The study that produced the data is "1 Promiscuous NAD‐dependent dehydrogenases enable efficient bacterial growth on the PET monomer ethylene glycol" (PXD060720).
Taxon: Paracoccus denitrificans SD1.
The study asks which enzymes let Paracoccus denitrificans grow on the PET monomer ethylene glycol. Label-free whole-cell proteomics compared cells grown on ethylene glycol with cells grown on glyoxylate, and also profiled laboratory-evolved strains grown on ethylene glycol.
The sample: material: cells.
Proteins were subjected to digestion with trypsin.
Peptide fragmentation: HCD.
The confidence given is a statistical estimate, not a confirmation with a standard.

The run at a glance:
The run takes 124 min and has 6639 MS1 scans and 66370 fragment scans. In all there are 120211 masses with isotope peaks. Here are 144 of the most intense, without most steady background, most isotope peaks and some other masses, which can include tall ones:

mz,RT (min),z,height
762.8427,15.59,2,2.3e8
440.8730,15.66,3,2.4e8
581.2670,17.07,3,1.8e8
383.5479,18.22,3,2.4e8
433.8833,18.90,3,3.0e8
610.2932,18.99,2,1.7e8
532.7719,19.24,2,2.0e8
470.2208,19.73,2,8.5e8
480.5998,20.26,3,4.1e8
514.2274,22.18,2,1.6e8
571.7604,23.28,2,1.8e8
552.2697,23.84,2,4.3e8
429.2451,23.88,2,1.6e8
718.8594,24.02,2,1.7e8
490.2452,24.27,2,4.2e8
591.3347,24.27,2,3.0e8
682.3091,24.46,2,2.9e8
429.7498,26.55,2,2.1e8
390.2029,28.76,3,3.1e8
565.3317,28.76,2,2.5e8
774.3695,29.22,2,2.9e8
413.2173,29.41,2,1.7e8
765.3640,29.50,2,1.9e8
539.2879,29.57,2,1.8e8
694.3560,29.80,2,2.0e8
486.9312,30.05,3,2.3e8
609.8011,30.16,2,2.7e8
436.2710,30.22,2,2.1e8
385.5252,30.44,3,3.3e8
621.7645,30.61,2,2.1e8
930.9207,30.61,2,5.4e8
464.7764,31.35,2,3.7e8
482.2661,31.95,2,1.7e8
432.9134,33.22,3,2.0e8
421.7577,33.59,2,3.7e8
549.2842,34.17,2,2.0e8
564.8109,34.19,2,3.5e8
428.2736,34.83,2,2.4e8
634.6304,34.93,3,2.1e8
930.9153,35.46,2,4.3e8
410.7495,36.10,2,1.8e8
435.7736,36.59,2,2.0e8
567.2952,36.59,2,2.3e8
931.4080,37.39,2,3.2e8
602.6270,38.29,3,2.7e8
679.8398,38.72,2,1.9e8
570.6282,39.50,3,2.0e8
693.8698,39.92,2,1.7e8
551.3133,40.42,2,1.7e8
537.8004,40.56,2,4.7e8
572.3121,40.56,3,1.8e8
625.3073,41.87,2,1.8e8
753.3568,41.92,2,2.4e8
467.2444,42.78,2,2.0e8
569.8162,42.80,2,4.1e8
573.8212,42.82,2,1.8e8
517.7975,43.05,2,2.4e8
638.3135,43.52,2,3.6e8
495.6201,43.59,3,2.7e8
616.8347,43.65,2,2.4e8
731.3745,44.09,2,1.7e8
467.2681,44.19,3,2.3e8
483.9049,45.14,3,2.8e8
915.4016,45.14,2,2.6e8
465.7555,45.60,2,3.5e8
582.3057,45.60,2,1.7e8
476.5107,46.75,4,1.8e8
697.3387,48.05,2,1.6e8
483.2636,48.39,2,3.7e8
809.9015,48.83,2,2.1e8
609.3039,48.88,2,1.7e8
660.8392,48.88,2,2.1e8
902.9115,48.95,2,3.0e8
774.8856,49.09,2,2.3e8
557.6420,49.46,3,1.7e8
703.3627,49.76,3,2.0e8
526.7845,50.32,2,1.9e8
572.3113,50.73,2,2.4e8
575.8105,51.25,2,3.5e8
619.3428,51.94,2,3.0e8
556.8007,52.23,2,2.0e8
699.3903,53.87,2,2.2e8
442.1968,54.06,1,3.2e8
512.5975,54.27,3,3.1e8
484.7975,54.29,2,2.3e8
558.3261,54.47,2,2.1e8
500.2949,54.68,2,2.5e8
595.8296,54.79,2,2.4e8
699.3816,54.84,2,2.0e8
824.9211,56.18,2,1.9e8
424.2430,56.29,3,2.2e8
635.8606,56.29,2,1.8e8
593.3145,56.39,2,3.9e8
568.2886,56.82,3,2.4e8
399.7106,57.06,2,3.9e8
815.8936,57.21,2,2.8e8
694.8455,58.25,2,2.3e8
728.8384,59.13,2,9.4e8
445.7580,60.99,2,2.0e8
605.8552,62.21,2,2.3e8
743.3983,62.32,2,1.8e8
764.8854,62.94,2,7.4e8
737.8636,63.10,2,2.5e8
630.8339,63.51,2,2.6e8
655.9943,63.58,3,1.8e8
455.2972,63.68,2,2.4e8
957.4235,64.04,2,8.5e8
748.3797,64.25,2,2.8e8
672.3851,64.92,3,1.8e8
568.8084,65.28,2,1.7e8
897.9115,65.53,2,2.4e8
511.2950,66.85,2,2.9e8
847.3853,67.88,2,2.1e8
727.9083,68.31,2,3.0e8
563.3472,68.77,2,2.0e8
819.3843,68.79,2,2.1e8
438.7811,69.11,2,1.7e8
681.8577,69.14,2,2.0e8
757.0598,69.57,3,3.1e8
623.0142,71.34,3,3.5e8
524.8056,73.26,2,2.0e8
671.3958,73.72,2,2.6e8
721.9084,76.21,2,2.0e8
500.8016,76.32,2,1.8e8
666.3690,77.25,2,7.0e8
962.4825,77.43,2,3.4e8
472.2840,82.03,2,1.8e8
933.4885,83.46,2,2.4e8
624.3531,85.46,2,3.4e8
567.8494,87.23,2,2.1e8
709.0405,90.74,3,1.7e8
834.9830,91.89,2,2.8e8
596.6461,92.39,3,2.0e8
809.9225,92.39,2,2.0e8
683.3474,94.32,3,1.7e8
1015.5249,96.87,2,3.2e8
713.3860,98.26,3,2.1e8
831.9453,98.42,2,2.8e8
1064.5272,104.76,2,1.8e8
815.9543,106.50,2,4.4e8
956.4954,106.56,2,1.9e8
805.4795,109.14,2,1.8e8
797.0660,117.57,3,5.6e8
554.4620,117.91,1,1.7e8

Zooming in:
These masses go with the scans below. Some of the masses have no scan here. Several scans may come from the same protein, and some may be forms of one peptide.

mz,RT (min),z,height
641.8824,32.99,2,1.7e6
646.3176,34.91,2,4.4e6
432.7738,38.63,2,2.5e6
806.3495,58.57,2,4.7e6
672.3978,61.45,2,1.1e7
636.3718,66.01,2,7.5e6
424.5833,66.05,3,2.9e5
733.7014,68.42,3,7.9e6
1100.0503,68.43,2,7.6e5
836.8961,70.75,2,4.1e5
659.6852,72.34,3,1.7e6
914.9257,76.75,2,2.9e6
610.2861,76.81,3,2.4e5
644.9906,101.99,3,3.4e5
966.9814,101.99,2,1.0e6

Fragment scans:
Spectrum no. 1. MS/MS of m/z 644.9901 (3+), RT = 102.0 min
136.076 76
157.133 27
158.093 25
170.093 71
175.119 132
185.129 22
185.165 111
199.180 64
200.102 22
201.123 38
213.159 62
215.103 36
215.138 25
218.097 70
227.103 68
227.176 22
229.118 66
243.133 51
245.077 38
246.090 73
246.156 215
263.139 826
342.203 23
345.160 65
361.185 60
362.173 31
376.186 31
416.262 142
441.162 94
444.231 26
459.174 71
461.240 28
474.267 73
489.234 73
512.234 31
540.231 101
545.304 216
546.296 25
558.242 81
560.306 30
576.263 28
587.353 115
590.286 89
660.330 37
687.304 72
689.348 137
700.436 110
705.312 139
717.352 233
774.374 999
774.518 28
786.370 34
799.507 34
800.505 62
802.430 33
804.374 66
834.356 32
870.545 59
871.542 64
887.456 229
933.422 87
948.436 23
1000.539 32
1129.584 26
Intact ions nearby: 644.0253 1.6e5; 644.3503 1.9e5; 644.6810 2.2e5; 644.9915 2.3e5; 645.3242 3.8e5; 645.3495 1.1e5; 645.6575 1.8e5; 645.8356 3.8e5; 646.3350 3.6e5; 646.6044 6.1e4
Sequence: EDVDVFVELIGGDEGIAR
Confidence in the match: confident
Ions assigned: 157.133 = int(IA-28); 158.093 = y1-17; 175.119 = y1; 185.129 = int(IA); 199.180 = int(LI-28); 201.123 = int(VE-28); 215.103 = int(DV); 215.138 = int(EL-28); 227.176 = int(LI); 229.118 = int(VE); 243.133 = int(EL); 245.077 = b2; 246.156 = y2; 342.203 = int(VEL); 362.173 = int(DVF); 376.186 = int(FVE); 416.262 = y4; 441.162 = b4-18; 444.231 = y9(2+); 459.174 = b4; 461.240 = int(VDVF); 540.231 = b5-18; 545.304 = y5; 558.242 = b5; 660.330 = y6; 687.304 = b6-18; 705.312 = b6; 717.352 = y7; 774.374 = y8; 786.370 = b7-18; 804.374 = b7; 887.456 = y9; 933.422 = b8; 1000.539 = y10; 1129.584 = y11
Probable second peptide in the scan: NMVTGASTADLAVILIDAR, 3+, precursor 644.35. Ions: 246.090 = b2; 345.160 = b3; 361.185 = y3; 474.267 = y4; 587.353 = y5; 700.436 = y6; 799.507 = y7; 870.545 = y8

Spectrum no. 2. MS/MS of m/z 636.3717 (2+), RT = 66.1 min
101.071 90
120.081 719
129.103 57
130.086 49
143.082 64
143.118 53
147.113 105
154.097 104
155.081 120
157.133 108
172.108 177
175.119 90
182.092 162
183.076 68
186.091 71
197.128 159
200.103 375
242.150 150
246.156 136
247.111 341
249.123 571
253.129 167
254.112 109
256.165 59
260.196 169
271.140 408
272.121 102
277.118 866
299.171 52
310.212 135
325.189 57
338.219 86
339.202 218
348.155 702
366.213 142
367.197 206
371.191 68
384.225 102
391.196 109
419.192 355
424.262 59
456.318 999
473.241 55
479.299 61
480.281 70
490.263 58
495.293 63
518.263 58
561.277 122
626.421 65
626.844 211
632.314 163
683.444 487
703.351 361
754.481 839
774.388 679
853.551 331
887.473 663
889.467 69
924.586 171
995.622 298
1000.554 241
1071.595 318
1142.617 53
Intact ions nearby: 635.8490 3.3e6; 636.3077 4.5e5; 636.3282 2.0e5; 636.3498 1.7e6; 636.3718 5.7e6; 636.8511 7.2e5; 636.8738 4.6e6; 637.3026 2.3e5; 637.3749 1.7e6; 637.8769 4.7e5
Sequence: FEAAVAGGIPVIK
Confidence in the match: confident
Ions assigned: 120.081 = immonium F; 129.103 = y1-18; 130.086 = y1-17; 143.082 = int(AA); 147.113 = y1; 197.128 = int(PV); 242.150 = int(AAV); 249.123 = a2; 260.196 = y2; 277.118 = b2; 299.171 = int(AVAG); 310.212 = int(IPV); 325.189 = int(GGIP); 348.155 = b3; 371.191 = int(EAAV); 391.196 = a4; 419.192 = b4; 456.318 = y4; 490.263 = a5; 518.263 = b5; 626.421 = y6; 683.444 = y7; 754.481 = y8; 853.551 = y9; 924.586 = y10; 995.622 = y11
Probable second peptide in the scan: QAAILAAAWEAR, 2+, precursor 635.85. Ions: 175.119 = y1; 200.103 = b2; 246.156 = y2; 271.140 = b3; 384.225 = b4; 561.277 = y4; 632.314 = y5; 703.351 = y6; 774.388 = y7; 887.473 = y8; 1000.554 = y9; 1071.595 = y10

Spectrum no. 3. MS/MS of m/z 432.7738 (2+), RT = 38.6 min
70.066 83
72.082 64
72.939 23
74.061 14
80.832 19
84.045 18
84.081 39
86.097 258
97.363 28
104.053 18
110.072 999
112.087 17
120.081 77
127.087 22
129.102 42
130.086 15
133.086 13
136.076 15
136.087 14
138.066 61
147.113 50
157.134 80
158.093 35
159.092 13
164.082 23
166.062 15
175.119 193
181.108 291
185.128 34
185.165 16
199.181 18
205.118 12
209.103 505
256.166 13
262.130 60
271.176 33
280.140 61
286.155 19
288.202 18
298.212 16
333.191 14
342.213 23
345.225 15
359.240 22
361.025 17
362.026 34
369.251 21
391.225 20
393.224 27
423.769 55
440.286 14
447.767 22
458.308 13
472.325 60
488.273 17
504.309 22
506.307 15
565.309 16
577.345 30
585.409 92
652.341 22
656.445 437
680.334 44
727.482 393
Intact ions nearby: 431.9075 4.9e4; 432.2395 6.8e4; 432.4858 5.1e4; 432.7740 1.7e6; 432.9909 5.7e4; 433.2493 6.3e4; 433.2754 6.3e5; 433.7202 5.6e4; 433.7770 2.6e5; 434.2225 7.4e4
Sequence: HAALLALR
Confidence in the match: confident
Ions assigned: 86.097 = immonium L/I; 110.072 = immonium H; 112.087 = immonium R-17; 157.134 = int(AL-28); 158.093 = y1-17; 175.119 = y1; 181.108 = a2; 185.128 = int(AL); 209.103 = b2; 256.166 = int(AAL); 262.130 = b3-18; 271.176 = y2-17; 280.140 = b3; 288.202 = y2; 298.212 = int(ALL); 342.213 = y3-17; 359.240 = y3; 369.251 = int(AALL); 393.224 = b4; 423.769 = prec-18(2+); 472.325 = y4; 506.307 = b5; 577.345 = b6; 585.409 = y5; 656.445 = y6; 727.482 = y7

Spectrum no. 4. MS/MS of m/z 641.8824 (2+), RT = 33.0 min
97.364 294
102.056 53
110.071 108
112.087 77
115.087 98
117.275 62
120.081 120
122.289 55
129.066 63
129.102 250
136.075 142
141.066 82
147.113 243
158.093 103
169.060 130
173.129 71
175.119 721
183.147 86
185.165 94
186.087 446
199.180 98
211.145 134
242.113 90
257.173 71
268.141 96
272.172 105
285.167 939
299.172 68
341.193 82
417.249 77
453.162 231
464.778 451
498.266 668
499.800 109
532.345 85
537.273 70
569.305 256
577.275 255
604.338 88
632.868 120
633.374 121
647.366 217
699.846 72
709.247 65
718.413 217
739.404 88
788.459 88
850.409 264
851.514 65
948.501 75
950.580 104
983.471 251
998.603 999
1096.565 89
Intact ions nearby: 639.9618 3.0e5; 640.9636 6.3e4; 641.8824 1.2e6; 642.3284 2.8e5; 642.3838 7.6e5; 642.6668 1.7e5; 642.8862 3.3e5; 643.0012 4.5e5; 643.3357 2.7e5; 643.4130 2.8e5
Sequence: AGRPIAITAVSAR
Confidence in the match: confident
Ions assigned: 112.087 = immonium R-17; 129.066 = b2; 158.093 = y1-17; 175.119 = y1; 257.173 = a3; 268.141 = b3-17; 285.167 = b3; 417.249 = b9-18(2+); 499.800 = y10(2+); 604.338 = y6; 632.868 = prec-18(2+); 633.374 = prec-17(2+); 788.459 = y8; 851.514 = b9; 950.580 = b10; 998.603 = y10

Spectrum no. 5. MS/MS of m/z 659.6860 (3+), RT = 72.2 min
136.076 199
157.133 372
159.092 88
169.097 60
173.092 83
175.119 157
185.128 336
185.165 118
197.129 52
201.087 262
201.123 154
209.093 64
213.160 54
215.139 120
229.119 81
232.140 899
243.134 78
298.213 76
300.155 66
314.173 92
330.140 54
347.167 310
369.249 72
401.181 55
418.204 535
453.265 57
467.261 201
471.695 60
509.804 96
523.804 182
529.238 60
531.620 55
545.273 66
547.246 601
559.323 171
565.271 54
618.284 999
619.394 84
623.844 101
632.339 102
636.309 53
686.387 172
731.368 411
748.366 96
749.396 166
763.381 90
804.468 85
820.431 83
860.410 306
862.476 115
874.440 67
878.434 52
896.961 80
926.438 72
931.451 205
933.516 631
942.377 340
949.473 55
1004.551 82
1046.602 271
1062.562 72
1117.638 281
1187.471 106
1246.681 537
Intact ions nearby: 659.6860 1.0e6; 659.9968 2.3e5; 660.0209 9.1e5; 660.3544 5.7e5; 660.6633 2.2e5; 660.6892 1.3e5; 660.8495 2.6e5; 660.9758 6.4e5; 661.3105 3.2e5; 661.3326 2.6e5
Sequence: ALLAIHGQELAELAEAN[Deamidated]GR
Confidence in the match: confident
Ions assigned: 157.133 = a2; 173.092 = int(AE-28); 175.119 = y1; 185.128 = b2; 201.087 = int(AE); 215.139 = int(EL-28); 232.140 = y2; 243.134 = int(EL); 298.213 = b3; 314.173 = int(ELA); 330.140 = y3-17; 347.167 = y3; 369.249 = b4; 401.181 = y4-17; 418.204 = y4; 467.261 = b9(2+); 523.804 = b10(2+); 529.238 = y5-18; 547.246 = y5; 559.323 = b11(2+); 618.284 = y6; 619.394 = b6; 623.844 = b12(2+); 731.368 = y7; 748.366 = y14(2+); 804.468 = b8; 860.410 = y8; 896.961 = y17(2+); 931.451 = y9; 933.516 = b9; 1046.602 = b10; 1117.638 = b11; 1246.681 = b12

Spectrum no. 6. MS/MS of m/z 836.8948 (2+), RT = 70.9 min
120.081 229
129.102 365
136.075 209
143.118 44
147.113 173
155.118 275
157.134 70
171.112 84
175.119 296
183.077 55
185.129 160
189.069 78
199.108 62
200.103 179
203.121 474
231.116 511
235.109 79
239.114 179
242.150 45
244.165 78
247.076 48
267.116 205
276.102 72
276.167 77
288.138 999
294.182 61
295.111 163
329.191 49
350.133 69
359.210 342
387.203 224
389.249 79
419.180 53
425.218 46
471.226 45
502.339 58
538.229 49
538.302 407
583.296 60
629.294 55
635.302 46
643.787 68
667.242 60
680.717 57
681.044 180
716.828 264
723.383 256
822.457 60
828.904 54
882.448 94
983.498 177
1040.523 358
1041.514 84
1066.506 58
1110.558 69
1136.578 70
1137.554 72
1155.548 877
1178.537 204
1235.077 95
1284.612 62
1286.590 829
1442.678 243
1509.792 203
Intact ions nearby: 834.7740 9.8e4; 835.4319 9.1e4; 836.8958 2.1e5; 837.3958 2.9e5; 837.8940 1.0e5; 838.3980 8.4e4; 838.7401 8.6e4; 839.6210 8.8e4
Sequence: VMGVMN[+0.9840]GTCNYILTR
Confidence in the match: probable
Ions assigned: 136.075 = immonium Y; 175.119 = y1; 189.069 = int(MG); 203.121 = a2; 231.116 = b2; 247.076 = int(MN[+0.9840]); 276.167 = y2; 288.138 = b3; 359.210 = a4; 387.203 = b4; 389.249 = y3; 419.180 = int(MGVM); 502.339 = y4; 882.448 = y7; 983.498 = y8; 1040.523 = y9; 1155.548 = y10; 1286.590 = y11; 1442.678 = y13

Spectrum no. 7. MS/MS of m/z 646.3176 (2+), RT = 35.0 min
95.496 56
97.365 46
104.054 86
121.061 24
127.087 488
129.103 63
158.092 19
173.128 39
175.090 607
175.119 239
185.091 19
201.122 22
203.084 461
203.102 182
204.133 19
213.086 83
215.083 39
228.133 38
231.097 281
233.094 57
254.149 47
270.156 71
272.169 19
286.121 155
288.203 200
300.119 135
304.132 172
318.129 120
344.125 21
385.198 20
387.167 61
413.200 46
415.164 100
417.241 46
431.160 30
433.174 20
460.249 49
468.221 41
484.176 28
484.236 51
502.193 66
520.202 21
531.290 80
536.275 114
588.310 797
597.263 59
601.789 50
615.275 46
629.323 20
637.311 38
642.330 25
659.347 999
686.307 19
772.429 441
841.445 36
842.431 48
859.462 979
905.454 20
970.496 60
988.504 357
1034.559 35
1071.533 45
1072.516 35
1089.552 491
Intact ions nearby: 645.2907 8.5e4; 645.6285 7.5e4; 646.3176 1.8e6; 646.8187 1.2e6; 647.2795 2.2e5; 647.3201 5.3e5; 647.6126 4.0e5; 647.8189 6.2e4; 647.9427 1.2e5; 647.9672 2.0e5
Sequence: AMTESLAGNEIR
Confidence in the match: confident
Ions assigned: 104.054 = immonium M; 158.092 = y1-17; 173.128 = int(SL-28); 175.090 = a2; 175.119 = y1; 201.122 = int(SL); 203.084 = b2; 203.102 = int(TE-28); 213.086 = int(TE-18); 215.083 = int(MT-18); 231.097 = int(TE); 233.094 = int(MT); 286.121 = b3-18; 288.203 = y2; 300.119 = int(TES-18); 304.132 = b3; 318.129 = int(TES); 415.164 = b4-18; 417.241 = y3; 433.174 = b4; 502.193 = b5-18; 520.202 = b5; 531.290 = y4; 536.275 = y10-18(2+); 588.310 = y5; 601.789 = y11-18(2+); 615.275 = b6-18; 637.311 = prec-18(2+); 659.347 = y6; 772.429 = y7; 841.445 = y8-18; 842.431 = y8-17; 859.462 = y8; 970.496 = y9-18; 988.504 = y9; 1071.533 = y10-18; 1072.516 = y10-17; 1089.552 = y10

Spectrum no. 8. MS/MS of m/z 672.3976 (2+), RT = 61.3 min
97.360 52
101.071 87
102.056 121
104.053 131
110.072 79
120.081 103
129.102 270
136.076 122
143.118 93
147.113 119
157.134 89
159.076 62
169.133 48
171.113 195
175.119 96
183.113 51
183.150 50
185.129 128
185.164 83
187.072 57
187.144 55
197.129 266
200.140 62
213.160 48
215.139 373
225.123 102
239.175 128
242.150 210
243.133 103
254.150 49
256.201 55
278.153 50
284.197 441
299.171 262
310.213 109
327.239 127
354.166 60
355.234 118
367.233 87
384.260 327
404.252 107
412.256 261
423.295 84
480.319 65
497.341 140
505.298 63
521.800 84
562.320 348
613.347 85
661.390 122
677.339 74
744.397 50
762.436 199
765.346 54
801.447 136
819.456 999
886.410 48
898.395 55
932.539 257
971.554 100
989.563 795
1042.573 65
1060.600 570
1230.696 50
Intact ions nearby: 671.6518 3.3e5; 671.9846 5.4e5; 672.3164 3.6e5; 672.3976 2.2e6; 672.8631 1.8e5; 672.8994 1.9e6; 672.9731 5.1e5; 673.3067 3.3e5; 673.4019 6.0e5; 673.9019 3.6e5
Sequence: LGIAGLGTVGTGTVK
Confidence in the match: confident
Ions assigned: 129.102 = y1-18; 143.118 = a2; 147.113 = y1; 157.134 = int(IA-28); 159.076 = int(GT); 171.113 = b2; 185.129 = int(IA); 242.150 = int(GIA); 256.201 = a3; 284.197 = b3; 299.171 = int(GIAG); 327.239 = a4; 355.234 = b4; 384.260 = a5; 404.252 = y4; 412.256 = b5; 505.298 = y5; 521.800 = y12-18(2+); 562.320 = y6; 661.390 = y7; 762.436 = y8; 801.447 = y9-18; 819.456 = y9; 932.539 = y10; 971.554 = y11-18; 989.563 = y11; 1060.600 = y12; 1230.696 = y14

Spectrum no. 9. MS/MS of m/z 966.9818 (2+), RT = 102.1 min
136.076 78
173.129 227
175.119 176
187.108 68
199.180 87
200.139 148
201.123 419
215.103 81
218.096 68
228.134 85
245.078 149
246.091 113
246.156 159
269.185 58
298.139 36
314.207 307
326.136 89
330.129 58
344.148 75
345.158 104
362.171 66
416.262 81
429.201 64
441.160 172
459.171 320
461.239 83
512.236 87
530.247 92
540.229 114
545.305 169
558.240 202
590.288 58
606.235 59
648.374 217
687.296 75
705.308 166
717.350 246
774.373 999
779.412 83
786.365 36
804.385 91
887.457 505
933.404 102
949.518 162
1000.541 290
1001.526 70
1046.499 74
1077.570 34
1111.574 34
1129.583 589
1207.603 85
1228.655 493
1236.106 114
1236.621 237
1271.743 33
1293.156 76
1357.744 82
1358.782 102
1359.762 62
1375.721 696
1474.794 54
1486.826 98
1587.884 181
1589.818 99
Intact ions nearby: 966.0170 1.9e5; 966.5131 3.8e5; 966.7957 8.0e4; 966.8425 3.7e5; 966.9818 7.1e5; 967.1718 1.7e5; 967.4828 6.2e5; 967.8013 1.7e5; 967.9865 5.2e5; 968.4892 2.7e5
The same neutral mass as scan 1, in a different charge state and at about the same time. The peaks in common include scan 1's y2, y4, y5, y7, y8, y9, y10 and y11.
Sequence: EDVDVFVELIGGDEGIAR
Confidence in the match: confident
Ions assigned: 175.119 = y1; 187.108 = int(DV-28); 215.103 = int(DV); 228.134 = int(IGG); 245.078 = b2; 246.156 = y2; 326.136 = b3-18; 330.129 = int(DVD); 344.148 = b3; 362.171 = int(DVF); 416.262 = y4; 441.160 = b4-18; 459.171 = b4; 461.239 = int(VDVF); 530.247 = a5; 540.229 = b5-18; 545.305 = y5; 558.240 = b5; 687.296 = b6-18; 705.308 = b6; 717.350 = y7; 774.373 = y8; 786.365 = b7-18; 804.385 = b7; 887.457 = y9; 1000.541 = y10; 1046.499 = b9; 1111.574 = y11-18; 1129.583 = y11; 1228.655 = y12; 1375.721 = y13; 1474.794 = y14; 1589.818 = y15

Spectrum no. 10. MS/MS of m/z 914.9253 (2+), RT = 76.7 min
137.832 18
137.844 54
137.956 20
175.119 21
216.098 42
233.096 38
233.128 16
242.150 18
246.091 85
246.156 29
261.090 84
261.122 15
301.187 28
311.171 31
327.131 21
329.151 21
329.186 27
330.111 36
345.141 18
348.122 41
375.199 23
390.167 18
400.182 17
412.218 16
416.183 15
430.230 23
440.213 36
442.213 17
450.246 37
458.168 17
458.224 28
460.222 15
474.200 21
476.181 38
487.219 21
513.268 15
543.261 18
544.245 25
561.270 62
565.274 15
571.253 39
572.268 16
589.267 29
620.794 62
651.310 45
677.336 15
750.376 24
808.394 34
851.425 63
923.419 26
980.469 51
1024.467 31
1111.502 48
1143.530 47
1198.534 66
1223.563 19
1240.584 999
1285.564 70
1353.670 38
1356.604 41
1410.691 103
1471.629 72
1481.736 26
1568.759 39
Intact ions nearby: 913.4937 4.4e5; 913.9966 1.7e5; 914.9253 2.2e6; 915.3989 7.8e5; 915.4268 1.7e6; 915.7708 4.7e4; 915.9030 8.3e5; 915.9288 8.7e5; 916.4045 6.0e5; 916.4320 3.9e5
Sequence: MESAGLPYETVFEEAR
Confidence in the match: confident
Ions assigned: 175.119 = y1; 216.098 = int(SAG); 233.096 = a2; 233.128 = int(PY-28); 242.150 = int(AGL); 246.156 = y2; 261.090 = b2; 261.122 = int(PY); 330.111 = b3-18; 345.141 = int(ESAG); 348.122 = b3; 375.199 = y3; 390.167 = int(PYE); 458.168 = b5-18; 476.181 = b5; 487.219 = y4-17; 561.270 = a6; 571.253 = b6-18; 572.268 = y9(2+); 589.267 = b6; 620.794 = y10(2+); 651.310 = y5; 677.336 = y11(2+); 750.376 = y6; 851.425 = y7; 980.469 = y8; 1143.530 = y9; 1223.563 = y10-17; 1240.584 = y10; 1353.670 = y11; 1410.691 = y12; 1481.736 = y13; 1568.759 = y14
Probable second peptide in the scan: MNIDASSSTDSGVDFGAR, 2+, precursor 915.40. Ions: 246.091 = b2; 450.246 = y4; 474.200 = b4; 565.274 = y5; 808.394 = y8; 923.419 = y9; 1024.467 = y10; 1111.502 = y11; 1198.534 = y12; 1285.564 = y13; 1356.604 = y14; 1471.629 = y15

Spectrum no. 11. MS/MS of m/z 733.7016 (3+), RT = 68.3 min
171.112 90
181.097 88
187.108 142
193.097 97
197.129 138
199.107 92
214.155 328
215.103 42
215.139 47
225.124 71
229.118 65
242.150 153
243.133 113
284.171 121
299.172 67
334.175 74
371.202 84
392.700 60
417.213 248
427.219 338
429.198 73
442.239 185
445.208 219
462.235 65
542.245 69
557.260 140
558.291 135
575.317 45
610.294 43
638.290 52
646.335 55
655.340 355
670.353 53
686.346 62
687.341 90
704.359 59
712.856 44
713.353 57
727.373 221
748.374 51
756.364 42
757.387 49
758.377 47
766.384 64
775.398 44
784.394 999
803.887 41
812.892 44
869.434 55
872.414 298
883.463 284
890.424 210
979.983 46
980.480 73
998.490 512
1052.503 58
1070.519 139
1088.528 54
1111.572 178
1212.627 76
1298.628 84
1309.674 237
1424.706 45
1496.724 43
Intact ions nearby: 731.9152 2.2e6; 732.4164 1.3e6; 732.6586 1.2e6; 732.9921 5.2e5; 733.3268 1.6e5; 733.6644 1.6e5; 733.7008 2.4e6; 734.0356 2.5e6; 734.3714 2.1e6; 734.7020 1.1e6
Sequence: QLGYLEADPTLDVGGIDASHK
Confidence in the match: confident
Ions assigned: 171.112 = int(LG); 181.097 = int(PT-18); 187.108 = int(DV-28); 197.129 = int(TL-18); 199.107 = int(PT); 214.155 = a2; 215.103 = int(DV); 215.139 = int(TL); 225.124 = b2-17; 229.118 = int(LD); 242.150 = b2; 243.133 = int(LE); 284.171 = y2; 299.172 = b3; 334.175 = int(LGY); 371.202 = y3; 392.700 = y8(2+); 427.219 = int(DPTL); 429.198 = int(LEAD); 442.239 = y4; 445.208 = b4-17; 462.235 = b4; 557.260 = y5; 558.291 = b5-17; 575.317 = b5; 646.335 = y13-18(2+); 655.340 = y13(2+); 670.353 = y6; 686.346 = b6-18; 687.341 = b6-17; 704.359 = b6; 712.856 = y14(2+); 713.353 = y14(2+) 13C; 727.373 = y7; 748.374 = y15(2+); 757.387 = b7-18; 758.377 = b7-17; 766.384 = y8-18; 775.398 = b7; 784.394 = y8; 803.887 = y16-18(2+); 812.892 = y16(2+); 869.434 = y17(2+); 872.414 = b8-18; 883.463 = y9; 890.424 = b8; 980.480 = y10-18; 998.490 = y10; 1070.519 = b10-18; 1088.528 = b10; 1111.572 = y11; 1212.627 = y12; 1298.628 = b12-18; 1309.674 = y13; 1424.706 = y14

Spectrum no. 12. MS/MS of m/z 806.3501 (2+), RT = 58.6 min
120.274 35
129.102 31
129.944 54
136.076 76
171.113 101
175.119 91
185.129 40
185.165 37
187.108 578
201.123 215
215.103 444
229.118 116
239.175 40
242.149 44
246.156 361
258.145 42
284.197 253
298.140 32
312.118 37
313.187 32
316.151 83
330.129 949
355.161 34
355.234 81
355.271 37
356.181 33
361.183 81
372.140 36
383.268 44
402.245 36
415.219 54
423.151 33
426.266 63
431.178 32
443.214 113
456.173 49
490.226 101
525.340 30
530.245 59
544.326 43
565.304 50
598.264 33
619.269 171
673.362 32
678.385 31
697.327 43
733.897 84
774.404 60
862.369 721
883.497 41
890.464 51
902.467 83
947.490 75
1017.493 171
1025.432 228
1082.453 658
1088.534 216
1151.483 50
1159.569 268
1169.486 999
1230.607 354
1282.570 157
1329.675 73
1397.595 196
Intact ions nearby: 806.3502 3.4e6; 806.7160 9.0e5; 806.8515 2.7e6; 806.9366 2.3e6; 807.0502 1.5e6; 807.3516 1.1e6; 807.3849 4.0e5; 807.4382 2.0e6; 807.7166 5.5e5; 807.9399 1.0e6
Sequence: DVDLSGYGWEEDAR
Confidence in the match: confident
Ions assigned: 136.076 = immonium Y; 175.119 = y1; 187.108 = a2; 201.123 = int(LS); 215.103 = b2; 229.118 = int(DL); 246.156 = y2; 258.145 = int(LSG); 298.140 = int(DLS-18); 312.118 = b3-18; 316.151 = int(DLS); 330.129 = b3; 361.183 = y3; 415.219 = a4; 443.214 = b4; 490.226 = y4; 530.245 = b5; 619.269 = y5; 862.369 = y7; 1025.432 = y8; 1082.453 = y9; 1151.483 = y10-18; 1169.486 = y10; 1282.570 = y11; 1397.595 = y12
Probable second peptide in the scan: VALVAAADQTEAALNR, 2+, precursor 806.94. Ions: 171.113 = b2; 284.197 = b3; 383.268 = b4; 402.245 = y3; 525.340 = b6; 673.362 = y6; 902.467 = y8; 1017.493 = y9; 1088.534 = y10; 1159.569 = y11; 1230.607 = y12; 1329.675 = y13

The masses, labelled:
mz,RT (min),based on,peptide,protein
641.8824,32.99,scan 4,AGRPIAITAVSAR,Homoserine dehydrogenase (A1B8A1)
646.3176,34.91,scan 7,AMTESLAGNEIR,Homoserine dehydrogenase (A1B8A1)
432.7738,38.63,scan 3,HAALLALR,Homoserine dehydrogenase (A1B8A1)
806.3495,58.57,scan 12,DVDLSGYGWEEDAR,Homoserine dehydrogenase (A1B8A1)
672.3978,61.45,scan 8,LGIAGLGTVGTGTVK,Homoserine dehydrogenase (A1B8A1)
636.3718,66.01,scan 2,FEAAVAGGIPVIK,Homoserine dehydrogenase (A1B8A1)
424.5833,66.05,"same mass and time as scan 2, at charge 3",FEAAVAGGIPVIK,Homoserine dehydrogenase (A1B8A1)
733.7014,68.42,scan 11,QLGYLEADPTLDVGGIDASHK,Homoserine dehydrogenase (A1B8A1)
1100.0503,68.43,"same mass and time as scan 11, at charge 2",QLGYLEADPTLDVGGIDASHK,Homoserine dehydrogenase (A1B8A1)
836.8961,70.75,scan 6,VMGVMN[+0.9840]GTCNYILTR,Homoserine dehydrogenase (A1B8A1)
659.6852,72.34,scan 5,ALLAIHGQELAELAEAN[Deamidated]GR,Homoserine dehydrogenase (A1B8A1)
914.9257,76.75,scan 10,MESAGLPYETVFEEAR,Homoserine dehydrogenase (A1B8A1)
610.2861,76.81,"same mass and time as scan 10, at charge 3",MESAGLPYETVFEEAR,Homoserine dehydrogenase (A1B8A1)
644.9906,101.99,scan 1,EDVDVFVELIGGDEGIAR,Homoserine dehydrogenase (A1B8A1)
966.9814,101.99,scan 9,EDVDVFVELIGGDEGIAR,Homoserine dehydrogenase (A1B8A1)

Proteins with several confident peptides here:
- Scans 1, 2, 3, 4, 5, 6, 7, 8, 9, 10, 11 and 12: 11 peptides of Homoserine dehydrogenase (Pden_3678, A1B8A1). These scans cover residues 15-29, 34-54, 61-74, 80-97, 116-134, 138-162 and 164-215 of its 438 residues.